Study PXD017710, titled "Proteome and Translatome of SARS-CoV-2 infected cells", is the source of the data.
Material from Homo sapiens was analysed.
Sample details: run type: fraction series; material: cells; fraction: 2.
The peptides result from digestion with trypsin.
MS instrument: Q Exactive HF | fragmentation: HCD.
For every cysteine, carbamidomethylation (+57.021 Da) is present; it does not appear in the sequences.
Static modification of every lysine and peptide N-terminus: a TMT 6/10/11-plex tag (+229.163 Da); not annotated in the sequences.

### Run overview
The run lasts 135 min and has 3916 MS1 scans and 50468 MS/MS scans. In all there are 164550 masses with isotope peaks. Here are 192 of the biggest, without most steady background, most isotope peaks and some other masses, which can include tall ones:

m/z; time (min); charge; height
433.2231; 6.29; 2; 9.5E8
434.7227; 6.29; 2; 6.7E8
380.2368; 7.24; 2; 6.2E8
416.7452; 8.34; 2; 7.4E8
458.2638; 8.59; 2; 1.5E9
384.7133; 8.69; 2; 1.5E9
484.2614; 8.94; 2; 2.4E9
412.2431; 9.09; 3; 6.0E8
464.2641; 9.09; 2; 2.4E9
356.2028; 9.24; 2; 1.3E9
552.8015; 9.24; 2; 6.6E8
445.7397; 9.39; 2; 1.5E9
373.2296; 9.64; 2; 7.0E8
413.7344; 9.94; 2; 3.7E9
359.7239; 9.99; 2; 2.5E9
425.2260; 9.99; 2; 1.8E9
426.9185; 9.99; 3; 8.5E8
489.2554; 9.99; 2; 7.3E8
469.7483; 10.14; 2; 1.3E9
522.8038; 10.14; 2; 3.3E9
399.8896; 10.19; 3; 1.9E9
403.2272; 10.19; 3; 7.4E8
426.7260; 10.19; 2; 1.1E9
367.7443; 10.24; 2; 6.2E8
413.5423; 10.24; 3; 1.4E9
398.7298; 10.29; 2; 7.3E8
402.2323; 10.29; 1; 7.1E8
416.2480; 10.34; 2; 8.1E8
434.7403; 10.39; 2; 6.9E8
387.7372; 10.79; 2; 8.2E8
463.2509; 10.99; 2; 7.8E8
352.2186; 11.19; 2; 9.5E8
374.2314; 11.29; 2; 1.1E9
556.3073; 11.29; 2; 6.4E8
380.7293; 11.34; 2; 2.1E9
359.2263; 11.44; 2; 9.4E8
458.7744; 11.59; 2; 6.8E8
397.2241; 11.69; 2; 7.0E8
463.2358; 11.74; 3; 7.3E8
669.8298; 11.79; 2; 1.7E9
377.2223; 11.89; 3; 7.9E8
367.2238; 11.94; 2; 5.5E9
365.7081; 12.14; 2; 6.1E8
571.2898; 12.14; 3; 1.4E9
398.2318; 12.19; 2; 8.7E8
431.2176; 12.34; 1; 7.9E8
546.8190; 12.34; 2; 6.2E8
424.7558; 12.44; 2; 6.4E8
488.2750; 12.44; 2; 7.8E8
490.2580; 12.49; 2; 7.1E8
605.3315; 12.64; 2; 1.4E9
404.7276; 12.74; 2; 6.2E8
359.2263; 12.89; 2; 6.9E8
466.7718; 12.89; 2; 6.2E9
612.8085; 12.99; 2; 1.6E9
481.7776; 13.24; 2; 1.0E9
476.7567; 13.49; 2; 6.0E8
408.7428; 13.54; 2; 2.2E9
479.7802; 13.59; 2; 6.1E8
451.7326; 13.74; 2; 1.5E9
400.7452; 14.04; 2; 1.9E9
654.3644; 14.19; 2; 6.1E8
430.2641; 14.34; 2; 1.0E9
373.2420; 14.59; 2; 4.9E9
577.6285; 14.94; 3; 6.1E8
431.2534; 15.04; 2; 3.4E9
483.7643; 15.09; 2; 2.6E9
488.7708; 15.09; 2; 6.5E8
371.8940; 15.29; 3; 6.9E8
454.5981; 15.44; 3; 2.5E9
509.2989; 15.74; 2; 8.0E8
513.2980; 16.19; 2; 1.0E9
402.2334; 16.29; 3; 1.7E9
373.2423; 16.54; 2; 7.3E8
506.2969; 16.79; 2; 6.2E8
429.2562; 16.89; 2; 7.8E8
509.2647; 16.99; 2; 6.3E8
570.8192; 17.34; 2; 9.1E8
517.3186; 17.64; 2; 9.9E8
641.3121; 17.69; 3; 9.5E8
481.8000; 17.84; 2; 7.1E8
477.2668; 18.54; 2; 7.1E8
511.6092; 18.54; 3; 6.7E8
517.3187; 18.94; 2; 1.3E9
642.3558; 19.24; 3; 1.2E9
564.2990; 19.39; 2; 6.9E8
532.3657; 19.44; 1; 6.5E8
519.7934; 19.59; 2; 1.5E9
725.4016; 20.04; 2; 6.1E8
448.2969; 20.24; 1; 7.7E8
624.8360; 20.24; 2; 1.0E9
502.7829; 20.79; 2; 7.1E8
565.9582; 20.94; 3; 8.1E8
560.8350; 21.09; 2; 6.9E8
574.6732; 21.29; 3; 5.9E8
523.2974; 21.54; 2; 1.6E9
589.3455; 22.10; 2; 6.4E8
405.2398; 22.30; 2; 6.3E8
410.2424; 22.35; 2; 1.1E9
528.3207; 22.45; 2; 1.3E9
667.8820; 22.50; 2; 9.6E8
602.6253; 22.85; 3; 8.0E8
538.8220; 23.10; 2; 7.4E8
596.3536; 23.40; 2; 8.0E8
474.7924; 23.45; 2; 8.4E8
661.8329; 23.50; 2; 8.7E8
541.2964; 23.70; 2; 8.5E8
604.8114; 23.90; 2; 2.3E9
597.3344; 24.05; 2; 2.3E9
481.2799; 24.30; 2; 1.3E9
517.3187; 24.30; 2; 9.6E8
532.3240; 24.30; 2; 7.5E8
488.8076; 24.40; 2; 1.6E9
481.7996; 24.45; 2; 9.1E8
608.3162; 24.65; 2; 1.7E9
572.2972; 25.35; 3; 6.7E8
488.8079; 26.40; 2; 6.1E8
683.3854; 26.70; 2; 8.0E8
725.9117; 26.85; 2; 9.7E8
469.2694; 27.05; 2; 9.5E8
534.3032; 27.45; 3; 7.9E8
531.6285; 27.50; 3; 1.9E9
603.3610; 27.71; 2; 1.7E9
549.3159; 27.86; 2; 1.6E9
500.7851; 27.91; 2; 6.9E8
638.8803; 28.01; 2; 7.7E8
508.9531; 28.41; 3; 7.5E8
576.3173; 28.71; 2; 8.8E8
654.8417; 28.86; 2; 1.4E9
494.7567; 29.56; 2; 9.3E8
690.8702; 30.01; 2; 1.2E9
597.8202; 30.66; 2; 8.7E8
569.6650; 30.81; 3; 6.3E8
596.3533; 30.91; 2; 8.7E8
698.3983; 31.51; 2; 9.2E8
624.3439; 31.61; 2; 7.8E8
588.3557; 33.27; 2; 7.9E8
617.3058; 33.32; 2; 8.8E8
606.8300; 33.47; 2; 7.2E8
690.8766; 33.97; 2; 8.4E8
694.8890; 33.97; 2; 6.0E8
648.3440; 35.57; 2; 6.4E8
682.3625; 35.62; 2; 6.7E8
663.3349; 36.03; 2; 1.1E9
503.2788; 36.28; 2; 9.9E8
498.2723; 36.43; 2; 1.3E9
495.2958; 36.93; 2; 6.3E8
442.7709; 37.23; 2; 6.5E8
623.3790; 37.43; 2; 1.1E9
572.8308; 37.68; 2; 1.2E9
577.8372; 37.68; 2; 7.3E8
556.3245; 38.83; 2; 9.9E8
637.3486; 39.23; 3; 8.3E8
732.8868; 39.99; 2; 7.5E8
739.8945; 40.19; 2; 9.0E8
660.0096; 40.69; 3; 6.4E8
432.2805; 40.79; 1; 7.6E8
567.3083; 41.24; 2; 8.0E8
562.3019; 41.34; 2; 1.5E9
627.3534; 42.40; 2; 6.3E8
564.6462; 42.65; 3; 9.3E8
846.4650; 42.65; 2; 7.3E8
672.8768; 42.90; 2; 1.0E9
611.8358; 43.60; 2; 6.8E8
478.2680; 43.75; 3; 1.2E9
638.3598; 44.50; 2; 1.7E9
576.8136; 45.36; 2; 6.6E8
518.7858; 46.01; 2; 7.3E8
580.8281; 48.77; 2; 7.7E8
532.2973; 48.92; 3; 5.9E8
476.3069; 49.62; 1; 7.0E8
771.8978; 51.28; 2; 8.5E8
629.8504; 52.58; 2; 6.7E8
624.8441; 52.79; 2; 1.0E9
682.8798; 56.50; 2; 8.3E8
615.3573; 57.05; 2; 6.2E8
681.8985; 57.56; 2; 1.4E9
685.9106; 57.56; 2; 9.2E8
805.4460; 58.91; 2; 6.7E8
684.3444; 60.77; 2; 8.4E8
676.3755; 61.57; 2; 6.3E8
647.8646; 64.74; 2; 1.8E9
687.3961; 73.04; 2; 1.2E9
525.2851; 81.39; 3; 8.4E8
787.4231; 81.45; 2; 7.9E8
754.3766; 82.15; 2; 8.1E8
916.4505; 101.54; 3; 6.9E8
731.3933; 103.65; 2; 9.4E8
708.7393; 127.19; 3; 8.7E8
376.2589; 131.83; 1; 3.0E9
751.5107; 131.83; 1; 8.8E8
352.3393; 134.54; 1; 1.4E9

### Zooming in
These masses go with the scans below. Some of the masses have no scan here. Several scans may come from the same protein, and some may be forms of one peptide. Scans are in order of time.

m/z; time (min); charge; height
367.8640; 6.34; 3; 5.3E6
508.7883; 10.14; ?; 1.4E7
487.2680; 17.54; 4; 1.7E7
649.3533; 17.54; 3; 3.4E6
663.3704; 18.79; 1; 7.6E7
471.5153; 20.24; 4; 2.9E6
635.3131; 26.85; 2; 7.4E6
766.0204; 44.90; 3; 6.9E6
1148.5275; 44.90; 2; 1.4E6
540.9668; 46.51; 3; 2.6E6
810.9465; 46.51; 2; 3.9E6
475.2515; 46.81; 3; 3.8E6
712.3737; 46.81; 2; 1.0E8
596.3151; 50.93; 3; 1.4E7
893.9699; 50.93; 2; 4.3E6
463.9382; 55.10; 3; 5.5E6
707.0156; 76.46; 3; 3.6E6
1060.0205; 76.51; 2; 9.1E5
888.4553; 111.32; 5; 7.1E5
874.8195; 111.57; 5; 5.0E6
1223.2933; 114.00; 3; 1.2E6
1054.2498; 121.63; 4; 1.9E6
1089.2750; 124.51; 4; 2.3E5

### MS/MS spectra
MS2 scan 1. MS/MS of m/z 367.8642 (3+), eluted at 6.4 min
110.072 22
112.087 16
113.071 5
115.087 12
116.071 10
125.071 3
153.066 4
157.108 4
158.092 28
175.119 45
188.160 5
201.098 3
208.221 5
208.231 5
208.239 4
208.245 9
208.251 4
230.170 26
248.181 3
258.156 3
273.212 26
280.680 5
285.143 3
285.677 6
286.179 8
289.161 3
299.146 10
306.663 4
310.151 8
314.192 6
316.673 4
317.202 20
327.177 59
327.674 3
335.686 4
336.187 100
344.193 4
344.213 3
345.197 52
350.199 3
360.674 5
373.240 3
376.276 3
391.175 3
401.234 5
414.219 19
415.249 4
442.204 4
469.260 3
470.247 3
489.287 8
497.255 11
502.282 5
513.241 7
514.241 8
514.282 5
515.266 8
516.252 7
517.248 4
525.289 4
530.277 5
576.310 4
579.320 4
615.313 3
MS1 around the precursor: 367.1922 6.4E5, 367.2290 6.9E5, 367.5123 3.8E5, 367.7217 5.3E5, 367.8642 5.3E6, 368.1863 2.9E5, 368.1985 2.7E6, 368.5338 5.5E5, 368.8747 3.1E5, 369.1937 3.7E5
Proposed sequence: RMDASHR
Estimated probability: 0.70
Protein: Aldehyde dehydrogenase, mitochondrial (ALDH2, P05091), if the peptide is right
Ion assignments:
110.072 22 Imm-H
112.087 16 Imm-R-NH3
113.071 5 n/a
115.087 12 n/a
116.071 10 n/a
125.071 3 n/a
153.066 4 n/a
157.108 4 y1-H2O
158.092 28 y1-NH3
175.119 45 y1
188.160 5 n/a
201.098 3 n/a
208.221 5 n/a
208.231 5 n/a
208.239 4 n/a
208.245 9 n/a
208.251 4 n/a
230.170 26 whole tag
248.181 3 n/a
258.156 3 n/a
273.212 26 n/a
280.680 5 n/a
285.143 3 n/a
285.677 6 n/a
286.179 8 n/a
289.161 3 n/a
299.146 10 n/a
306.663 4 n/a
310.151 8 n/a
314.192 6 n/a
316.673 4 b3++
317.202 20 n/a
327.177 59 n/a
327.674 3 n/a
335.686 4 n/a
336.187 100 n/a
344.193 4 n/a
344.213 3 n/a
345.197 52 n/a
350.199 3 n/a
360.674 5 n/a
373.240 3 n/a
376.276 3 n/a
391.175 3 n/a
401.234 5 n/a
414.219 19 n/a
415.249 4 n/a
442.204 4 n/a
469.260 3 n/a
470.247 3 y4
489.287 8 n/a
497.255 11 n/a
502.282 5 n/a
513.241 7 n/a
514.241 8 n/a
514.282 5 n/a
515.266 8 n/a
516.252 7 n/a
517.248 4 n/a
525.289 4 n/a
530.277 5 n/a
576.310 4 n/a
579.320 4 n/a
615.313 3 b3-NH3

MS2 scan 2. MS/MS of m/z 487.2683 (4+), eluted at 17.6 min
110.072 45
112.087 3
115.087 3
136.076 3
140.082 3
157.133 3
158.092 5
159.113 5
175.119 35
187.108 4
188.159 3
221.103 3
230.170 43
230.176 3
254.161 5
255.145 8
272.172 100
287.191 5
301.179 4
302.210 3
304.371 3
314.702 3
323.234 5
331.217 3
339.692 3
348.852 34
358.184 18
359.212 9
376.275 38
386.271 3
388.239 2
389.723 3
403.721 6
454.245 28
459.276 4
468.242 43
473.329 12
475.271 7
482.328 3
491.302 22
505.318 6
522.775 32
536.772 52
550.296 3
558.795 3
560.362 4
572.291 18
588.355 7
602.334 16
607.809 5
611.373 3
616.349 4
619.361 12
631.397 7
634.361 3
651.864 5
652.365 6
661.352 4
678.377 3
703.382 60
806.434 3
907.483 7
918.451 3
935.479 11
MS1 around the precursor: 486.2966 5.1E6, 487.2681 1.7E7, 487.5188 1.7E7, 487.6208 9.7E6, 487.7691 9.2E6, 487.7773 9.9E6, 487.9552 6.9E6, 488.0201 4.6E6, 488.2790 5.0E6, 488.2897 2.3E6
Proposed sequence: RYEQEHAAIQDK
Estimated probability: 0.99
Protein: MICOS complex subunit MIC25 (CHCHD6, Q9BRQ6)
Ion assignments:
110.072 45 Imm-H
112.087 3 Imm-R-NH3
115.087 3 n/a
136.076 3 Imm-Y
140.082 3 n/a
157.133 3 n/a
158.092 5 n/a
159.113 5 n/a
175.119 35 n/a
187.108 4 n/a
188.159 3 n/a
221.103 3 n/a
230.170 43 whole tag
230.176 3 n/a
254.161 5 n/a
255.145 8 n/a
272.172 100 n/a
287.191 5 n/a
301.179 4 y3-H2O++
302.210 3 n/a
304.371 3 n/a
314.702 3 n/a
323.234 5 n/a
331.217 3 n/a
339.692 3 b3++
348.852 34 n/a
358.184 18 b6+++
359.212 9 n/a
376.275 38 y1
386.271 3 b1
388.239 2 n/a
389.723 3 n/a
403.721 6 b4++
454.245 28 n/a
459.276 4 n/a
468.242 43 b5++
473.329 12 n/a
475.271 7 n/a
482.328 3 n/a
491.302 22 y2
505.318 6 n/a
522.775 32 n/a
536.772 52 b6++
550.296 3 n/a
558.795 3 n/a
560.362 4 n/a
572.291 18 b7++
588.355 7 n/a
602.334 16 y3-NH3
607.809 5 b8++
611.373 3 n/a
616.349 4 n/a
619.361 12 y3
631.397 7 n/a
634.361 3 n/a
651.864 5 n/a
652.365 6 n/a
661.352 4 b3-NH3
678.377 3 b3
703.382 60 n/a
806.434 3 b4
907.483 7 a5
918.451 3 b5-NH3
935.479 11 b5

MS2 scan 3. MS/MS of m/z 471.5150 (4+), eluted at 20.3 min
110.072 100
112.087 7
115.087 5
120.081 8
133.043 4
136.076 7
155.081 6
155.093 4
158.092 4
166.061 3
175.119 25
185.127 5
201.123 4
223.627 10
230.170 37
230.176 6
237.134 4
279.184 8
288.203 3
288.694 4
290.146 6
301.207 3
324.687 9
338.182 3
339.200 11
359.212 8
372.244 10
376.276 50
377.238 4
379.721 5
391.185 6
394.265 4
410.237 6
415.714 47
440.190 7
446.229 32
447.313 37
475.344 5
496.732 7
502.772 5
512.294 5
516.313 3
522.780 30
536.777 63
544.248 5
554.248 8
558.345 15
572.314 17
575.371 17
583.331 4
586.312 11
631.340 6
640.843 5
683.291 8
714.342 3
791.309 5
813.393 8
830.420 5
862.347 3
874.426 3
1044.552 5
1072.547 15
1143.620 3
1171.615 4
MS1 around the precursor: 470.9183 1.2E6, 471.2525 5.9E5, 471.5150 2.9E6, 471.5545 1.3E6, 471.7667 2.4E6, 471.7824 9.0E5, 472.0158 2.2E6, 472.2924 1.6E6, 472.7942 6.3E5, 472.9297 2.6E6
Proposed sequence: EAREDLEVHQAK
Estimated probability: 0.99
Protein: Mitochondrial potassium channel (CCDC51, Q96ER9)
Ion assignments:
110.072 100 Imm-H
112.087 7 Imm-R-NH3
115.087 5 n/a
120.081 8 n/a
133.043 4 n/a
136.076 7 n/a
155.081 6 n/a
155.093 4 n/a
158.092 4 n/a
166.061 3 n/a
175.119 25 n/a
185.127 5 n/a
201.123 4 n/a
223.627 10 n/a
230.170 37 whole tag
230.176 6 n/a
237.134 4 internal-VH
279.184 8 n/a
288.203 3 n/a
288.694 4 n/a
290.146 6 n/a
301.207 3 n/a
324.687 9 n/a
338.182 3 n/a
339.200 11 n/a
359.212 8 b1
372.244 10 n/a
376.276 50 y1
377.238 4 n/a
379.721 5 n/a
391.185 6 n/a
394.265 4 n/a
410.237 6 n/a
415.714 47 b5++
440.190 7 n/a
446.229 32 n/a
447.313 37 y2
475.344 5 n/a
496.732 7 n/a
502.772 5 n/a
512.294 5 n/a
516.313 3 n/a
522.780 30 n/a
536.777 63 b7++
544.248 5 n/a
554.248 8 n/a
558.345 15 y3-NH3
572.314 17 n/a
575.371 17 y3
583.331 4 n/a
586.312 11 b8++
631.340 6 n/a
640.843 5 y9-NH3++
683.291 8 n/a
714.342 3 n/a
791.309 5 n/a
813.393 8 b5-NH3
830.420 5 b5
862.347 3 n/a
874.426 3 n/a
1044.552 5 a7
1072.547 15 b7
1143.620 3 a8
1171.615 4 b8

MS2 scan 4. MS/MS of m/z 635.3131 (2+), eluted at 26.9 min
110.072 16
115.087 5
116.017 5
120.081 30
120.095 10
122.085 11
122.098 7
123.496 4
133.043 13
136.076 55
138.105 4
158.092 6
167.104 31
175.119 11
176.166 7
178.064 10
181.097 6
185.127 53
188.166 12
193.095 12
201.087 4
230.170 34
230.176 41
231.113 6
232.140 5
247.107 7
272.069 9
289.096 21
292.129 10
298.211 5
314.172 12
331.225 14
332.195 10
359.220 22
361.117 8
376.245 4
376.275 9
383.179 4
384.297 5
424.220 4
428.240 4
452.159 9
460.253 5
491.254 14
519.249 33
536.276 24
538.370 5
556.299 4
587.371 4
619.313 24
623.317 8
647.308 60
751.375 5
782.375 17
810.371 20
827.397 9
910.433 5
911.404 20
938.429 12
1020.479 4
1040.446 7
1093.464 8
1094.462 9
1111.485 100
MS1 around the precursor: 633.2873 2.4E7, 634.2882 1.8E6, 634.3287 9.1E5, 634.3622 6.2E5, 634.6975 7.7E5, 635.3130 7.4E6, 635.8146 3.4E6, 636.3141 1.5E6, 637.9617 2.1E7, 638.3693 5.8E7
Proposed sequence: ECAGYRER
Estimated probability: 0.30
Protein: Homologous-pairing protein 2 homolog (PSMC3IP, Q9P2W1), if the peptide is right
Ion assignments:
110.072 16 n/a
115.087 5 n/a
116.017 5 n/a
120.081 30 n/a
120.095 10 n/a
122.085 11 n/a
122.098 7 n/a
123.496 4 n/a
133.043 13 Imm-C(cam)
136.076 55 Imm-Y
138.105 4 n/a
158.092 6 y1-NH3
167.104 31 n/a
175.119 11 y1
176.166 7 n/a
178.064 10 n/a
181.097 6 n/a
185.127 53 n/a
188.166 12 n/a
193.095 12 n/a
201.087 4 n/a
230.170 34 whole tag
230.176 41 n/a
231.113 6 n/a
232.140 5 n/a
247.107 7 n/a
272.069 9 n/a
289.096 21 internal-CAG
292.129 10 internal-AGY
298.211 5 n/a
314.172 12 n/a
331.225 14 n/a
332.195 10 n/a
359.220 22 b1
361.117 8 n/a
376.245 4 n/a
376.275 9 n/a
383.179 4 n/a
384.297 5 n/a
424.220 4 n/a
428.240 4 n/a
452.159 9 internal-CAGY
460.253 5 n/a
491.254 14 a2
519.249 33 b2
536.276 24 n/a
538.370 5 n/a
556.299 4 n/a
587.371 4 n/a
619.313 24 a4
623.317 8 y4
647.308 60 b4
751.375 5 y6
782.375 17 a5
810.371 20 b5
827.397 9 n/a
910.433 5 n/a
911.404 20 y7
938.429 12 n/a
1020.479 4 n/a
1040.446 7 n/a
1093.464 8 n/a
1094.462 9 n/a
1111.485 100 n/a

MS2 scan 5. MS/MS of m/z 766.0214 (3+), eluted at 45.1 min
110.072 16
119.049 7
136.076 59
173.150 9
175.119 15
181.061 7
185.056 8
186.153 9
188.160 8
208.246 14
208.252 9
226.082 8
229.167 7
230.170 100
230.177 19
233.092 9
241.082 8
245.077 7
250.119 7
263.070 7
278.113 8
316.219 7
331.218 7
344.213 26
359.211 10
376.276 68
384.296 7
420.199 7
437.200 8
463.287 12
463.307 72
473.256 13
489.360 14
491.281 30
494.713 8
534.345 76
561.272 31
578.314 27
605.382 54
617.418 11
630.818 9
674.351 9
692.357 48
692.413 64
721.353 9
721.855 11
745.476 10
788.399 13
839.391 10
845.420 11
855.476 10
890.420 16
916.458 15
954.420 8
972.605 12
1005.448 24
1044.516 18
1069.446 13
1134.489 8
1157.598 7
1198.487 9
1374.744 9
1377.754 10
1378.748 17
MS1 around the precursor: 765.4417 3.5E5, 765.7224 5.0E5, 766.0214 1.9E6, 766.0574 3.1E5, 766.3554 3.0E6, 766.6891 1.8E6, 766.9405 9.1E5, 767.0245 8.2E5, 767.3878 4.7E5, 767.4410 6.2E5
Proposed sequence: NFSNM[Oxidation]DDEENYSAASK
Estimated probability: 0.99
Protein: Centromere/kinetochore protein zw10 homolog (ZW10, O43264)
Ion assignments:
110.072 16 n/a
119.049 7 n/a
136.076 59 Imm-Y
173.150 9 n/a
175.119 15 n/a
181.061 7 n/a
185.056 8 n/a
186.153 9 n/a
188.160 8 n/a
208.246 14 n/a
208.252 9 n/a
226.082 8 n/a
229.167 7 n/a
230.170 100 whole tag
230.177 19 n/a
233.092 9 n/a
241.082 8 n/a
245.077 7 internal-DE
250.119 7 internal-NY-CO
263.070 7 internal-M[Oxidation]D
278.113 8 internal-NY
316.219 7 a1
331.218 7 n/a
344.213 26 b1
359.211 10 n/a
376.276 68 y1
384.296 7 n/a
420.199 7 n/a
437.200 8 n/a
463.287 12 a2
463.307 72 y2
473.256 13 n/a
489.360 14 n/a
491.281 30 b2
494.713 8 n/a
534.345 76 y3
561.272 31 n/a
578.314 27 b3
605.382 54 y4
617.418 11 n/a
630.818 9 n/a
674.351 9 b4-H2O
692.357 48 b4
692.413 64 y5
721.353 9 n/a
721.855 11 n/a
745.476 10 n/a
788.399 13 n/a
839.391 10 b5
845.420 11 n/a
855.476 10 y6
890.420 16 b6-CH4SO
916.458 15 n/a
954.420 8 b6
972.605 12 n/a
1005.448 24 b7-CH4SO
1044.516 18 n/a
1069.446 13 b7
1134.489 8 b8-CH4SO
1157.598 7 n/a
1198.487 9 b8
1374.744 9 n/a
1377.754 10 n/a
1378.748 17 n/a

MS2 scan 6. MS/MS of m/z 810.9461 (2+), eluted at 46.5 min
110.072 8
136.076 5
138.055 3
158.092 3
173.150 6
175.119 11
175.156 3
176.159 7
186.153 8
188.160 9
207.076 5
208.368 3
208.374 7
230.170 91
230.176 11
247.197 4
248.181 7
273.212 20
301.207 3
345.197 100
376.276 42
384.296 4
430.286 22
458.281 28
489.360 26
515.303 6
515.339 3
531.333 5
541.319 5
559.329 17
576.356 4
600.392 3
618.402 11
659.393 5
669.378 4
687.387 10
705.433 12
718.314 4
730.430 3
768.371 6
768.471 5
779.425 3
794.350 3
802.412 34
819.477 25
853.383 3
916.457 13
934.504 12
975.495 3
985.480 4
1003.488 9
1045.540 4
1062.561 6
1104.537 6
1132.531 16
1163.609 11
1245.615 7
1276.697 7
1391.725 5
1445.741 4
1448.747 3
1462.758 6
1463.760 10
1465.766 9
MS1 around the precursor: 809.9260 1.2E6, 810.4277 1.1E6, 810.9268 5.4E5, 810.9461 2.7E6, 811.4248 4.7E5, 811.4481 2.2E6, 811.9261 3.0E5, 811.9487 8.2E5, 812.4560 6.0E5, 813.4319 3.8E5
Proposed sequence: DITQDNSELK
Estimated probability: 0.99
Protein: Transmembrane anterior posterior transformation protein 1 homolog (TAPT1, Q6NXT6)
Ion assignments:
110.072 8 n/a
136.076 5 n/a
138.055 3 n/a
158.092 3 n/a
173.150 6 n/a
175.119 11 n/a
175.156 3 n/a
176.159 7 n/a
186.153 8 n/a
188.160 9 n/a
207.076 5 n/a
208.368 3 n/a
208.374 7 n/a
230.170 91 whole tag
230.176 11 n/a
247.197 4 n/a
248.181 7 n/a
273.212 20 n/a
301.207 3 n/a
345.197 100 b1
376.276 42 y1
384.296 4 n/a
430.286 22 a2
458.281 28 b2
489.360 26 y2
515.303 6 n/a
515.339 3 n/a
531.333 5 a3
541.319 5 b3-H2O
559.329 17 b3
576.356 4 n/a
600.392 3 y3-H2O
618.402 11 y3
659.393 5 a4
669.378 4 b4-H2O
687.387 10 b4
705.433 12 y4
718.314 4 n/a
730.430 3 n/a
768.371 6 n/a
768.471 5 n/a
779.425 3 n/a
794.350 3 n/a
802.412 34 b5
819.477 25 y5
853.383 3 n/a
916.457 13 b6
934.504 12 y6
975.495 3 a7
985.480 4 b7-H2O
1003.488 9 b7
1045.540 4 y7-NH3
1062.561 6 y7
1104.537 6 a8
1132.531 16 b8
1163.609 11 y8
1245.615 7 b9
1276.697 7 y9
1391.725 5 n/a
1445.741 4 n/a
1448.747 3 n/a
1462.758 6 n/a
1463.760 10 n/a
1465.766 9 n/a

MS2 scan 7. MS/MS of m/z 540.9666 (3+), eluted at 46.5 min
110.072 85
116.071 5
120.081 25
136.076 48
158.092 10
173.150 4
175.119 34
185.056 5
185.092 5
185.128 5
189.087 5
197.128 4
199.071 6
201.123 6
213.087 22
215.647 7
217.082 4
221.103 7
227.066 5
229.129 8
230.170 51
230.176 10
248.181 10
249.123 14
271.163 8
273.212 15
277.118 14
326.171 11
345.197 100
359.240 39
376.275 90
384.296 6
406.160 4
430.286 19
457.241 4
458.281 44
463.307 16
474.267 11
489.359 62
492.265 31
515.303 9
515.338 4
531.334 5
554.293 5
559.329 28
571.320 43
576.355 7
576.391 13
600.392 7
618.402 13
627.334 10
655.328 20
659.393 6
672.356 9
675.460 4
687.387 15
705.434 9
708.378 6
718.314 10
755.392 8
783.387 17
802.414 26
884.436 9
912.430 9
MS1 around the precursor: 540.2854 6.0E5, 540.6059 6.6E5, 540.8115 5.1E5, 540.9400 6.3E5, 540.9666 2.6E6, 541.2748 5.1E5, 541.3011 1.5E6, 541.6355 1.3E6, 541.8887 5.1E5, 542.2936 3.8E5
The same neutral mass as scan 6, in a different charge state and at about the same time. Recurring here: scan 6's b2, b3, b4, b5, y1, y2, y3 and y4.
Proposed sequence: DITQDNSELK
Estimated probability: 0.99
Protein: Transmembrane anterior posterior transformation protein 1 homolog (TAPT1, Q6NXT6)
Ion assignments:
110.072 85 n/a
116.071 5 n/a
120.081 25 n/a
136.076 48 n/a
158.092 10 n/a
173.150 4 n/a
175.119 34 n/a
185.056 5 n/a
185.092 5 n/a
185.128 5 n/a
189.087 5 n/a
197.128 4 n/a
199.071 6 n/a
201.123 6 n/a
213.087 22 n/a
215.647 7 n/a
217.082 4 n/a
221.103 7 n/a
227.066 5 n/a
229.129 8 n/a
230.170 51 whole tag
230.176 10 n/a
248.181 10 n/a
249.123 14 n/a
271.163 8 n/a
273.212 15 n/a
277.118 14 n/a
326.171 11 n/a
345.197 100 b1
359.240 39 n/a
376.275 90 y1
384.296 6 n/a
406.160 4 n/a
430.286 19 a2
457.241 4 n/a
458.281 44 b2
463.307 16 n/a
474.267 11 n/a
489.359 62 y2
492.265 31 n/a
515.303 9 n/a
515.338 4 n/a
531.334 5 a3
554.293 5 n/a
559.329 28 b3
571.320 43 n/a
576.355 7 n/a
576.391 13 n/a
600.392 7 y3-H2O
618.402 13 y3
627.334 10 n/a
655.328 20 n/a
659.393 6 a4
672.356 9 n/a
675.460 4 n/a
687.387 15 b4
705.434 9 y4
708.378 6 n/a
718.314 10 n/a
755.392 8 n/a
783.387 17 n/a
802.414 26 b5
884.436 9 n/a
912.430 9 n/a

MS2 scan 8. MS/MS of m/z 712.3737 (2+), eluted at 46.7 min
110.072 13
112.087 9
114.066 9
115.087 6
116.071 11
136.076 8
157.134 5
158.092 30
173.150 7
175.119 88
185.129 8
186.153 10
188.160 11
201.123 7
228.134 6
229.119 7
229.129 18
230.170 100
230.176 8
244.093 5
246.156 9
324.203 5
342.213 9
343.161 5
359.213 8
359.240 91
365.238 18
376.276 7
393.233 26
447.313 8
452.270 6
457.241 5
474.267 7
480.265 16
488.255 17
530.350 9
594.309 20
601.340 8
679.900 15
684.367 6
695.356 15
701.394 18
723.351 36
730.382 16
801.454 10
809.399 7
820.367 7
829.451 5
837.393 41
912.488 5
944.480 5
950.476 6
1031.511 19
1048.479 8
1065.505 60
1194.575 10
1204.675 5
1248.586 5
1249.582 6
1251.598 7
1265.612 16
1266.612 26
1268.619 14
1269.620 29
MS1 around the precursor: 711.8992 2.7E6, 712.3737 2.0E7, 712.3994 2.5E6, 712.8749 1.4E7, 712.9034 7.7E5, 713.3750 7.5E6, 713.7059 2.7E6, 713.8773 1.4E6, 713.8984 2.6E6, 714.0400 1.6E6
Proposed sequence: YSNENLDLAR
Estimated probability: 0.99
Protein: Lon protease homolog, mitochondrial (LONP1, P36776)
Ion assignments:
110.072 13 n/a
112.087 9 Imm-R-NH3
114.066 9 n/a
115.087 6 n/a
116.071 11 n/a
136.076 8 Imm-Y
157.134 5 internal-LA-CO
158.092 30 y1-NH3
173.150 7 n/a
175.119 88 y1
185.129 8 internal-LA
186.153 10 n/a
188.160 11 n/a
201.123 7 internal-LD-CO
228.134 6 internal-NL
229.119 7 internal-LD
229.129 18 y2-NH3
230.170 100 whole tag
230.176 8 n/a
244.093 5 internal-NE
246.156 9 y2
324.203 5 n/a
342.213 9 y3-NH3
343.161 5 internal-NLD
359.213 8 n/a
359.240 91 y3
365.238 18 a1
376.276 7 n/a
393.233 26 b1
447.313 8 n/a
452.270 6 a2
457.241 5 y4-NH3
474.267 7 y4
480.265 16 b2
488.255 17 n/a
530.350 9 n/a
594.309 20 b3
601.340 8 n/a
679.900 15 n/a
684.367 6 y6-NH3
695.356 15 a4
701.394 18 y6
723.351 36 b4
730.382 16 n/a
801.454 10 n/a
809.399 7 a5
820.367 7 b5-NH3
829.451 5 n/a
837.393 41 b5
912.488 5 n/a
944.480 5 y8
950.476 6 b6
1031.511 19 y9
1048.479 8 b7-NH3
1065.505 60 b7
1194.575 10 n/a
1204.675 5 n/a
1248.586 5 n/a
1249.582 6 n/a
1251.598 7 n/a
1265.612 16 n/a
1266.612 26 n/a
1268.619 14 n/a
1269.620 29 n/a

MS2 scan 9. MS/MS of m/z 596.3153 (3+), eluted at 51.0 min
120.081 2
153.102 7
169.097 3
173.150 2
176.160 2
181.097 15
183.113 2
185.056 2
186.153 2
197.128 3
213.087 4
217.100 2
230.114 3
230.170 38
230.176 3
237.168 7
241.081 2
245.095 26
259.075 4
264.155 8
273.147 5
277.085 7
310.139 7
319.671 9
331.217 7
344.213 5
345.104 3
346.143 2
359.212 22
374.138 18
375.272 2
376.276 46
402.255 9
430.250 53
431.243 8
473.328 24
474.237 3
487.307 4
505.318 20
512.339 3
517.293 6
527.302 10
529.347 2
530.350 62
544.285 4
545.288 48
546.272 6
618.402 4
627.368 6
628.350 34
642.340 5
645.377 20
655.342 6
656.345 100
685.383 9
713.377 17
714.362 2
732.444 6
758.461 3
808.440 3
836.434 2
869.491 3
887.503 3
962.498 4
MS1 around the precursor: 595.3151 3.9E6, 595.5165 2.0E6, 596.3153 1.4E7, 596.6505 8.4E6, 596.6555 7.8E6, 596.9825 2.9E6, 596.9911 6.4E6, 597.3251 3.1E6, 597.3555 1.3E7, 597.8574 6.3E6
Proposed sequence: EAPEPM[Oxidation]ELDGPK
Estimated probability: 0.99
Protein: Signal transducer and activator of transcription 1-alpha/beta (STAT1, P42224)
Ion assignments:
120.081 2 n/a
153.102 7 n/a
169.097 3 internal-AP
173.150 2 n/a
176.160 2 n/a
181.097 15 n/a
183.113 2 n/a
185.056 2 n/a
186.153 2 n/a
197.128 3 n/a
213.087 4 n/a
217.100 2 internal-PM[Oxidation]-CO
230.114 3 n/a
230.170 38 whole tag
230.176 3 n/a
237.168 7 y2++
241.081 2 n/a
245.095 26 internal-PM[Oxidation]
259.075 4 internal-M[Oxidation]E-H2O
264.155 8 n/a
273.147 5 n/a
277.085 7 internal-M[Oxidation]E
310.139 7 n/a
319.671 9 n/a
331.217 7 a1
344.213 5 n/a
345.104 3 n/a
346.143 2 n/a
359.212 22 b1
374.138 18 internal-EPM[Oxidation]
375.272 2 n/a
376.276 46 y1
402.255 9 a2
430.250 53 b2
431.243 8 n/a
473.328 24 y2
474.237 3 n/a
487.307 4 n/a
505.318 20 n/a
512.339 3 y3-H2O
517.293 6 n/a
527.302 10 b3
529.347 2 n/a
530.350 62 y3
544.285 4 n/a
545.288 48 n/a
546.272 6 n/a
618.402 4 n/a
627.368 6 y4-H2O
628.350 34 y4-NH3
642.340 5 n/a
645.377 20 y4
655.342 6 n/a
656.345 100 b4
685.383 9 n/a
713.377 17 n/a
714.362 2 n/a
732.444 6 n/a
758.461 3 y5
808.440 3 n/a
836.434 2 b6-CH4SO
869.491 3 y6-H2O
887.503 3 y6
962.498 4 n/a

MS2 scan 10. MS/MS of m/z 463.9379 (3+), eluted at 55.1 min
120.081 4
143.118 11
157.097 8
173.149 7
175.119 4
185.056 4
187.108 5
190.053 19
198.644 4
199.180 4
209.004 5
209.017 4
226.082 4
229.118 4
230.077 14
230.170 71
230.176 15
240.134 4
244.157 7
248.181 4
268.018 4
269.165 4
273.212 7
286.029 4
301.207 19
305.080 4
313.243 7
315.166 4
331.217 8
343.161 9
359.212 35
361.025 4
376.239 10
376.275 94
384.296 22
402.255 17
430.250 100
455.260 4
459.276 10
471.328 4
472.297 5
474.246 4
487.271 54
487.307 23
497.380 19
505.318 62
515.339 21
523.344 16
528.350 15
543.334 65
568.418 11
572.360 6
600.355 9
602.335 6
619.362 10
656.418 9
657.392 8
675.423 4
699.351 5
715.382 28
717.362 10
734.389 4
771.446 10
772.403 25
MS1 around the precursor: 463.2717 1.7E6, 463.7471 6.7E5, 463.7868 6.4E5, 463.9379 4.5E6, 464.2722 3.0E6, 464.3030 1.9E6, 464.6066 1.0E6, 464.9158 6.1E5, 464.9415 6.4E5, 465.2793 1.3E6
Proposed sequence: EQLDGLEK
Estimated probability: 0.98
Protein: Mitochondrial potassium channel (CCDC51, Q96ER9)
Ion assignments:
120.081 4 n/a
143.118 11 n/a
157.097 8 n/a
173.149 7 n/a
175.119 4 n/a
185.056 4 n/a
187.108 5 n/a
190.053 19 n/a
198.644 4 n/a
199.180 4 n/a
209.004 5 n/a
209.017 4 n/a
226.082 4 n/a
229.118 4 n/a
230.077 14 n/a
230.170 71 whole tag
230.176 15 n/a
240.134 4 n/a
244.157 7 y2-H2O++
248.181 4 n/a
268.018 4 n/a
269.165 4 n/a
273.212 7 n/a
286.029 4 n/a
301.207 19 n/a
305.080 4 n/a
313.243 7 n/a
315.166 4 n/a
331.217 8 a1
343.161 9 n/a
359.212 35 b1
361.025 4 n/a
376.239 10 n/a
376.275 94 y1
384.296 22 n/a
402.255 17 n/a
430.250 100 n/a
455.260 4 n/a
459.276 10 a2
471.328 4 n/a
472.297 5 n/a
474.246 4 n/a
487.271 54 b2
487.307 23 y2-H2O
497.380 19 n/a
505.318 62 y2
515.339 21 n/a
523.344 16 n/a
528.350 15 n/a
543.334 65 n/a
568.418 11 n/a
572.360 6 a3
600.355 9 b3
602.335 6 n/a
619.362 10 n/a
656.418 9 n/a
657.392 8 n/a
675.423 4 y4
699.351 5 n/a
715.382 28 b4
717.362 10 n/a
734.389 4 n/a
771.446 10 n/a
772.403 25 b5
Likely co-fragmented peptide: AELLDNEK (3+), giving b2 430.25, b3 543.33, y3 619.36, b4 656.42, y4 734.39, b5 771.45

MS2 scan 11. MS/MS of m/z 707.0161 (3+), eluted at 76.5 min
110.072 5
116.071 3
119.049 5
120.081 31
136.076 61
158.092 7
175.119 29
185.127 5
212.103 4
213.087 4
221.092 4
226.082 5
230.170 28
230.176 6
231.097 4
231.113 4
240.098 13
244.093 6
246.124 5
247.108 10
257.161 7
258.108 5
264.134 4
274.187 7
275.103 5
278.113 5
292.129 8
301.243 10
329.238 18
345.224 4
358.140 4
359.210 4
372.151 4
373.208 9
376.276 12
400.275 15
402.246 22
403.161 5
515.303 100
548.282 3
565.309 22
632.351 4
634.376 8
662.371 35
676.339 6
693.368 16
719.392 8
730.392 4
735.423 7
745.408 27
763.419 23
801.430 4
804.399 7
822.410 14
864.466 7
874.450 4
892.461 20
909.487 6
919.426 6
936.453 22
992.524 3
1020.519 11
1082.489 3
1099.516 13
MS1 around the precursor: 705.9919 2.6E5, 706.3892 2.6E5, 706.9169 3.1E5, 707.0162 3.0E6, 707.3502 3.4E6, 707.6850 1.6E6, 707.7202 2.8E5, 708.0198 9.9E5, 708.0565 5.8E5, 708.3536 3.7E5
Proposed sequence: VADFTEQYNEQYGAVR
Estimated probability: 0.99
Protein: RNA-binding protein 4B (RBM4B, Q9BQ04)
Ion assignments:
110.072 5 n/a
116.071 3 n/a
119.049 5 n/a
120.081 31 Imm-F
136.076 61 Imm-Y
158.092 7 y1-NH3
175.119 29 y1
185.127 5 n/a
212.103 4 n/a
213.087 4 internal-TE-H2O
221.092 4 internal-YG
226.082 5 internal-NE-H2O
230.170 28 whole tag
230.176 6 n/a
231.097 4 internal-TE
231.113 4 n/a
240.098 13 internal-EQ-H2O
244.093 6 internal-NE
246.124 5 n/a
247.108 10 n/a
257.161 7 y2-NH3
258.108 5 internal-EQ
264.134 4 internal-QY-CO
274.187 7 y2
275.103 5 n/a
278.113 5 internal-YN
292.129 8 internal-QY
301.243 10 a1
329.238 18 b1
345.224 4 y3
358.140 4 n/a
359.210 4 n/a
372.151 4 internal-NEQ
373.208 9 n/a
376.276 12 n/a
400.275 15 b2
402.246 22 y4
403.161 5 n/a
515.303 100 b3
548.282 3 y5-NH3
565.309 22 y5
632.351 4 n/a
634.376 8 a4
662.371 35 b4
676.339 6 y6-NH3
693.368 16 y6
719.392 8 n/a
730.392 4 n/a
735.423 7 a5
745.408 27 b5-H2O
763.419 23 b5
801.430 4 n/a
804.399 7 y7-H2O
822.410 14 y7
864.466 7 a6
874.450 4 b6-H2O
892.461 20 b6
909.487 6 n/a
919.426 6 y8-NH3
936.453 22 y8
992.524 3 a7
1020.519 11 b7
1082.489 3 y9-NH3
1099.516 13 y9

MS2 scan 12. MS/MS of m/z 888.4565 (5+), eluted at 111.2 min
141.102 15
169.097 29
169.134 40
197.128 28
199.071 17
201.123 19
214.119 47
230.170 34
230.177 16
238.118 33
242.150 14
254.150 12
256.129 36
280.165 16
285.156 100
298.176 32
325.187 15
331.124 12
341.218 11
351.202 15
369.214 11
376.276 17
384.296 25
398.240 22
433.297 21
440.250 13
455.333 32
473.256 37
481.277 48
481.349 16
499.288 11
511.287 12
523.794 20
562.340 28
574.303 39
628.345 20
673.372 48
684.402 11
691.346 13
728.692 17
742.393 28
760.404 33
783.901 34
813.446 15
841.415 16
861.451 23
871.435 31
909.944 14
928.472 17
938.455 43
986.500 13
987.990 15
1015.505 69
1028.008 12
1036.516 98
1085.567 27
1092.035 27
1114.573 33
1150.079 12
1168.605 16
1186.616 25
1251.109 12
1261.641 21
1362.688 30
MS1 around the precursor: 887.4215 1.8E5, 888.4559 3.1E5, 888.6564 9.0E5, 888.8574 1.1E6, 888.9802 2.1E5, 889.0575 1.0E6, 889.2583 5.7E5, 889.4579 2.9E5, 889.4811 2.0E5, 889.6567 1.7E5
Proposed sequence: QDTVSEPVTPASLAALQSDVQPVGHDYVEEVRNDEGK
Estimated probability: 0.99
Protein: Zinc finger RNA-binding protein (ZFR, Q96KR1)
Ion assignments:
141.102 15 internal-PA-CO
169.097 29 internal-PA
169.134 40 internal-PV-CO
197.128 28 internal-PV
199.071 17 n/a
201.123 19 internal-TV
214.119 47 n/a
230.170 34 whole tag
230.177 16 n/a
238.118 33 internal-PAS-H2O
242.150 14 internal-LQ
254.150 12 internal-PVG
256.129 36 internal-PAS
280.165 16 internal-PVT-H2O
285.156 100 n/a
298.176 32 internal-PVT
325.187 15 internal-VQP
331.124 12 internal-QSD
341.218 11 n/a
351.202 15 n/a
369.214 11 internal-VTPA
376.276 17 y1
384.296 25 n/a
398.240 22 n/a
433.297 21 y2
440.250 13 internal-PASLA
455.333 32 n/a
473.256 37 b2
481.277 48 n/a
481.349 16 n/a
499.288 11 n/a
511.287 12 internal-PASLAA
523.794 20 y7++
562.340 28 y3
574.303 39 b3
628.345 20 n/a
673.372 48 b4
684.402 11 n/a
691.346 13 y16+++
728.692 17 n/a
742.393 28 b5-H2O
760.404 33 b5
783.901 34 y11++
813.446 15 n/a
841.415 16 y12++
861.451 23 n/a
871.435 31 b6-H2O
909.944 14 y13++
928.472 17 n/a
938.455 43 y14++
986.500 13 b7
987.990 15 y15++
1015.505 69 n/a
1028.008 12 y16-NH3++
1036.516 98 y16++
1085.567 27 b8
1092.035 27 y17-NH3++
1114.573 33 n/a
1150.079 12 y18++
1168.605 16 b9-H2O
1186.616 25 b9
1251.109 12 y20++
1261.641 21 n/a
1362.688 30 n/a

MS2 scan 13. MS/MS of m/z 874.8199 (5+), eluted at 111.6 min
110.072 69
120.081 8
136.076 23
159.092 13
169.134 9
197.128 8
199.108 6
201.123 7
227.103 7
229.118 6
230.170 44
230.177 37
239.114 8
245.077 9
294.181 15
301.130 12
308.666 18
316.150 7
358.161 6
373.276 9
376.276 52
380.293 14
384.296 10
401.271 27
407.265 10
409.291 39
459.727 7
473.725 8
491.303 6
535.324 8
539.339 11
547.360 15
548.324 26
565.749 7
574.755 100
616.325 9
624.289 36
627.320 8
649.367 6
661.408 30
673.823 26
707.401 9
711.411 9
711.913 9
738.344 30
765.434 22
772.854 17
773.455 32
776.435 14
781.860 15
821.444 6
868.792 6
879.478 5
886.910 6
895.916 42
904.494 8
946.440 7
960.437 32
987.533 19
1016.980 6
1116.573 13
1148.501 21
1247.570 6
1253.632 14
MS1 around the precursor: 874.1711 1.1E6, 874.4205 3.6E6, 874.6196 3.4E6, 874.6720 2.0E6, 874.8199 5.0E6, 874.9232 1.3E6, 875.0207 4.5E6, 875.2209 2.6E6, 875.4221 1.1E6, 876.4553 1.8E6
Proposed sequence: RDDSNESDVVESLDEIYHTGTFAQIHEM[Oxidation]QDLGDK with an M+2 precursor
Estimated probability: 0.90
Protein: Lon protease homolog, mitochondrial (LONP1, P36776)
Ion assignments:
110.072 69 Imm-H
120.081 8 Imm-F
136.076 23 Imm-Y
159.092 13 n/a
169.134 9 n/a
197.128 8 n/a
199.108 6 n/a
201.123 7 internal-SL
227.103 7 n/a
229.118 6 internal-VE
230.170 44 whole tag
230.177 37 n/a
239.114 8 internal-HT
245.077 9 internal-DE
294.181 15 n/a
301.130 12 internal-YH
308.666 18 b3++
316.150 7 internal-VES
358.161 6 internal-LDE
373.276 9 n/a
376.276 52 y1
380.293 14 n/a
384.296 10 n/a
401.271 27 n/a
407.265 10 n/a
409.291 39 n/a
459.727 7 n/a
473.725 8 b6++
491.303 6 y2
535.324 8 n/a
539.339 11 n/a
547.360 15 n/a
548.324 26 y3
565.749 7 b8-H2O++
574.755 100 b8++
616.325 9 b3
624.289 36 b9++
627.320 8 n/a
649.367 6 n/a
661.408 30 y4
673.823 26 b10++
707.401 9 n/a
711.411 9 n/a
711.913 9 n/a
738.344 30 b11++
765.434 22 n/a
772.854 17 b12-H2O++
773.455 32 n/a
776.435 14 y5
781.860 15 b12++
821.444 6 n/a
868.792 6 n/a
879.478 5 n/a
886.910 6 b14-H2O++
895.916 42 b14++
904.494 8 y6
946.440 7 b6
960.437 32 b15++
987.533 19 y7-CH4SO
1016.980 6 b16++
1116.573 13 y8-CH4SO
1148.501 21 b8
1247.570 6 b9
1253.632 14 y9-CH4SO

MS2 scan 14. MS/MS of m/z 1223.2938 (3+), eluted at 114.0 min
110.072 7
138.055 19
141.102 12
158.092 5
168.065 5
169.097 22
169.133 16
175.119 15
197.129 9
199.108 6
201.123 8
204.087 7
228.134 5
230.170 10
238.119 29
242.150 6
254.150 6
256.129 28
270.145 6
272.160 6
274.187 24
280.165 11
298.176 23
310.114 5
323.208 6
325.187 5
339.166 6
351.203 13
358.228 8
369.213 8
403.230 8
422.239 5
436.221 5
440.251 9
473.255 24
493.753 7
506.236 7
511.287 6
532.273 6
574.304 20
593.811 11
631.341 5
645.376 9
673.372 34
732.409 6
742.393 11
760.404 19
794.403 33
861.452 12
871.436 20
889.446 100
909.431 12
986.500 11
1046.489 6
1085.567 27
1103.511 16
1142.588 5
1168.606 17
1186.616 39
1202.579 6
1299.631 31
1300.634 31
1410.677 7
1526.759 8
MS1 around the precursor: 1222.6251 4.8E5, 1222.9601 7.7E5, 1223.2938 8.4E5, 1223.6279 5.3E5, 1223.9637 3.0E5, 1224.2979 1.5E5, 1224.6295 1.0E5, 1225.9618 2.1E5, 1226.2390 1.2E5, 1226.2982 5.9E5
Proposed sequence: QDTVSEPVTPASLAALQSDVQPVGHDYVEEVR with an M+2 precursor
Estimated probability: 0.99
Protein: Zinc finger RNA-binding protein (ZFR, Q96KR1)
Ion assignments:
110.072 7 Imm-H
138.055 19 n/a
141.102 12 internal-PA-CO
158.092 5 y1-NH3
168.065 5 n/a
169.097 22 internal-PA
169.133 16 internal-PV-CO
175.119 15 y1
197.129 9 internal-PV
199.108 6 internal-TP
201.123 8 internal-TV
204.087 7 n/a
228.134 5 internal-VQ
230.170 10 whole tag
238.119 29 internal-PAS-H2O
242.150 6 internal-LQ
254.150 6 internal-PVG
256.129 28 internal-PAS
270.145 6 internal-TPA
272.160 6 internal-ASL
274.187 24 y2
280.165 11 internal-PVT-H2O
298.176 23 internal-PVT
310.114 5 internal-GHD
323.208 6 n/a
325.187 5 internal-VQP
339.166 6 n/a
351.203 13 n/a
358.228 8 b1
369.213 8 internal-VTPA
403.230 8 y3
422.239 5 n/a
436.221 5 n/a
440.251 9 internal-PASLA
473.255 24 b2
493.753 7 n/a
506.236 7 internal-PVGHD
511.287 6 internal-PASLAA
532.273 6 y4
574.304 20 b3
593.811 11 n/a
631.341 5 y5
645.376 9 a4
673.372 34 b4
732.409 6 a5
742.393 11 b5-H2O
760.404 19 b5
794.403 33 y6
861.452 12 a6
871.436 20 b6-H2O
889.446 100 b6
909.431 12 y7
986.500 11 b7
1046.489 6 y8
1085.567 27 b8
1103.511 16 y9
1142.588 5 n/a
1168.606 17 b9-H2O
1186.616 39 b9
1202.579 6 y10
1299.631 31 y11
1300.634 31 y11 M+1
1410.677 7 n/a
1526.759 8 y13

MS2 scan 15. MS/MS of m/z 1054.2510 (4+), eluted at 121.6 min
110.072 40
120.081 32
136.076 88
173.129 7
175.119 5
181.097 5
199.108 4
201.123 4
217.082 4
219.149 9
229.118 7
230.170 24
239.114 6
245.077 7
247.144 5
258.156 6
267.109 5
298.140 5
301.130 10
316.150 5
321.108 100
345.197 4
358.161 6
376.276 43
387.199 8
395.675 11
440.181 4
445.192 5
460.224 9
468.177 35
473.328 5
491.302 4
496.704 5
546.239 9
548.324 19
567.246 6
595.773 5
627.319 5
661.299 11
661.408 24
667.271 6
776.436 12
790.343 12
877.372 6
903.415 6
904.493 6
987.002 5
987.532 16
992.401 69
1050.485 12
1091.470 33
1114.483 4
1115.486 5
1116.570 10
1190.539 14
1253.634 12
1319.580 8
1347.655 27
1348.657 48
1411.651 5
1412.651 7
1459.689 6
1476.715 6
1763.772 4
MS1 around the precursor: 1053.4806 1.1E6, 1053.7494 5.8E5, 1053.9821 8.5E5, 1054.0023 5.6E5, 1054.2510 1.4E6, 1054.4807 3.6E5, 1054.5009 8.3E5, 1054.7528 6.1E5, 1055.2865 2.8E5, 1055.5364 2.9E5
Proposed sequence: DDSNESDVVESLDEIYHTGTFAQIHEM[Oxidation]QDLGDK with an M+2 precursor
Estimated probability: 0.98
Protein: Lon protease homolog, mitochondrial (LONP1, P36776)
Ion assignments:
110.072 40 Imm-H
120.081 32 Imm-F
136.076 88 Imm-Y
173.129 7 internal-SL-CO
175.119 5 n/a
181.097 5 n/a
199.108 4 n/a
201.123 4 internal-SL
217.082 4 internal-ES
219.149 9 n/a
229.118 7 internal-VE
230.170 24 whole tag
239.114 6 internal-HT
245.077 7 internal-DE
247.144 5 n/a
258.156 6 n/a
267.109 5 internal-HE
298.140 5 internal-VES-H2O
301.130 10 internal-YH
316.150 5 internal-VES
321.108 100 n/a
345.197 4 b1
358.161 6 internal-LDE
376.276 43 y1
387.199 8 n/a
395.675 11 n/a
440.181 4 n/a
445.192 5 internal-ESLD
460.224 9 b2
468.177 35 n/a
473.328 5 n/a
491.302 4 y2
496.704 5 n/a
546.239 9 n/a
548.324 19 y3
567.246 6 n/a
595.773 5 n/a
627.319 5 n/a
661.299 11 b4
661.408 24 y4
667.271 6 n/a
776.436 12 y5
790.343 12 b5
877.372 6 b6
903.415 6 n/a
904.493 6 y6
987.002 5 n/a
987.532 16 y7-CH4SO
992.401 69 b7
1050.485 12 n/a
1091.470 33 b8
1114.483 4 n/a
1115.486 5 n/a
1116.570 10 y8-CH4SO
1190.539 14 b9
1253.634 12 y9-CH4SO
1319.580 8 b10
1347.655 27 n/a
1348.657 48 n/a
1411.651 5 n/a
1412.651 7 n/a
1459.689 6 n/a
1476.715 6 n/a
1763.772 4 b14

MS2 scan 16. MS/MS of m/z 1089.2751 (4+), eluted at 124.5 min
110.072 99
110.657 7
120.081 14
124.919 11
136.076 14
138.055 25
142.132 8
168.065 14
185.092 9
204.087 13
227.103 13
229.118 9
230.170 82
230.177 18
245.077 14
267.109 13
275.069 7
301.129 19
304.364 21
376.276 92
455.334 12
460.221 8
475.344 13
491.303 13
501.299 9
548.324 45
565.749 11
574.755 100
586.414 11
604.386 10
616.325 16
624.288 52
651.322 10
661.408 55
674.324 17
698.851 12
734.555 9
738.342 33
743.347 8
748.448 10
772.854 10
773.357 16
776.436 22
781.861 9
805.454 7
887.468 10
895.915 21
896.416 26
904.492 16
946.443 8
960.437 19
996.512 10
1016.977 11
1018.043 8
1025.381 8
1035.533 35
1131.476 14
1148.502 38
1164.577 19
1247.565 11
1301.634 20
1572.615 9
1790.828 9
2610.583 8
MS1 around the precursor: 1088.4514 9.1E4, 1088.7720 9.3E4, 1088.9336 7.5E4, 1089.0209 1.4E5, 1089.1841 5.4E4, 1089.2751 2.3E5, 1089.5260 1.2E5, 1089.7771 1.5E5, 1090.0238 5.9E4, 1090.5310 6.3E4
Proposed sequence: RDDSNESDVVESLDEIYHTGTFAQIHEMQDLGDK with an M+2 precursor
Estimated probability: 0.99
Protein: Lon protease homolog, mitochondrial (LONP1, P36776)
Ion assignments:
110.072 99 Imm-H
110.657 7 n/a
120.081 14 Imm-F
124.919 11 n/a
136.076 14 Imm-Y
138.055 25 n/a
142.132 8 n/a
168.065 14 n/a
185.092 9 n/a
204.087 13 n/a
227.103 13 n/a
229.118 9 internal-VE
230.170 82 whole tag
230.177 18 n/a
245.077 14 internal-DE
267.109 13 internal-HE
275.069 7 n/a
301.129 19 internal-YH
304.364 21 n/a
376.276 92 y1
455.334 12 n/a
460.221 8 n/a
475.344 13 n/a
491.303 13 y2
501.299 9 b2
548.324 45 y3
565.749 11 b8-H2O++
574.755 100 b8++
586.414 11 n/a
604.386 10 n/a
616.325 16 b3
624.288 52 b9++
651.322 10 y9++
661.408 55 y4
674.324 17 n/a
698.851 12 y10-H2O++
734.555 9 n/a
738.342 33 b11++
743.347 8 n/a
748.448 10 n/a
772.854 10 b12-H2O++
773.357 16 b12-H2O++ M+1
776.436 22 y5
781.861 9 b12++
805.454 7 n/a
887.468 10 y6-NH3
895.915 21 b14++
896.416 26 b14++ M+1
904.492 16 y6
946.443 8 b6
960.437 19 b15++
996.512 10 n/a
1016.977 11 b16++
1018.043 8 n/a
1025.381 8 n/a
1035.533 35 y7
1131.476 14 b8-NH3
1148.502 38 b8
1164.577 19 y8
1247.565 11 b9
1301.634 20 y9
1572.615 9 n/a
1790.828 9 b14
2610.583 8 n/a

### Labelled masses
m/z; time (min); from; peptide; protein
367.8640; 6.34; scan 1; RMDASHR (uncertain); ALDH2, if the peptide is right
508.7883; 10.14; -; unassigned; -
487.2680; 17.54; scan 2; RYEQEHAAIQDK; CHCHD6
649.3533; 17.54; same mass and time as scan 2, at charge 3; RYEQEHAAIQDK; CHCHD6
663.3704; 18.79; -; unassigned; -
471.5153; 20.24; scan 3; EAREDLEVHQAK; CCDC51
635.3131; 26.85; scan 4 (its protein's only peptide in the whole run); ECAGYRER (only a guess); PSMC3IP, if the peptide is right (rests on one peptide)
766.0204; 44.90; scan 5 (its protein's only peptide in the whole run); NFSNM[Oxidation]DDEENYSAASK; ZW10 (rests on one peptide)
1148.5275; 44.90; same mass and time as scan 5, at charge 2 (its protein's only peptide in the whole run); NFSNM[Oxidation]DDEENYSAASK; ZW10 (rests on one peptide)
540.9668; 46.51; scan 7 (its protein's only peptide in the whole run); DITQDNSELK; TAPT1 (rests on one peptide)
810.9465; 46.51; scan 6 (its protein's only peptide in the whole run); DITQDNSELK; TAPT1 (rests on one peptide)
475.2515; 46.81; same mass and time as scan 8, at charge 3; YSNENLDLAR; LONP1
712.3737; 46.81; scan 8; YSNENLDLAR; LONP1
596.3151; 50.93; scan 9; EAPEPM[Oxidation]ELDGPK; STAT1
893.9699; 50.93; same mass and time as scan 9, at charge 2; EAPEPM[Oxidation]ELDGPK; STAT1
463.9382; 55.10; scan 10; EQLDGLEK; CCDC51
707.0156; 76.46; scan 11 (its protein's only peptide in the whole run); VADFTEQYNEQYGAVR; RBM4B (rests on one peptide)
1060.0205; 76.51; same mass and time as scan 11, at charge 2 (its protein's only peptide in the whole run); VADFTEQYNEQYGAVR; RBM4B (rests on one peptide)
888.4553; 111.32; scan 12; QDTVSEPVTPASLAALQSDVQPVGHDYVEEVRNDEGK; ZFR
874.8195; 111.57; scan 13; RDDSNESDVVESLDEIYHTGTFAQIHEM[Oxidation]QDLGDK with an M+2 precursor; LONP1
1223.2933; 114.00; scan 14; QDTVSEPVTPASLAALQSDVQPVGHDYVEEVR with an M+2 precursor; ZFR
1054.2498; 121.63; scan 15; DDSNESDVVESLDEIYHTGTFAQIHEM[Oxidation]QDLGDK with an M+2 precursor; LONP1
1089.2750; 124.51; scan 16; RDDSNESDVVESLDEIYHTGTFAQIHEMQDLGDK with an M+2 precursor; LONP1

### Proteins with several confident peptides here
- Scans 3 and 10: 2 peptides of Mitochondrial potassium channel (CCDC51, Q96ER9). These scans cover residues 118-129 and 322-329 of its 411 residues.
- Scans 8, 13, 15 and 16: 3 peptides of Lon protease homolog, mitochondrial (LONP1, P36776). These scans cover residues 170-203 and 473-482 of its 959 residues.
- Scans 12 and 14: 2 peptides of Zinc finger RNA-binding protein (ZFR, Q96KR1). These scans cover residues 542-578 of its 1074 residues.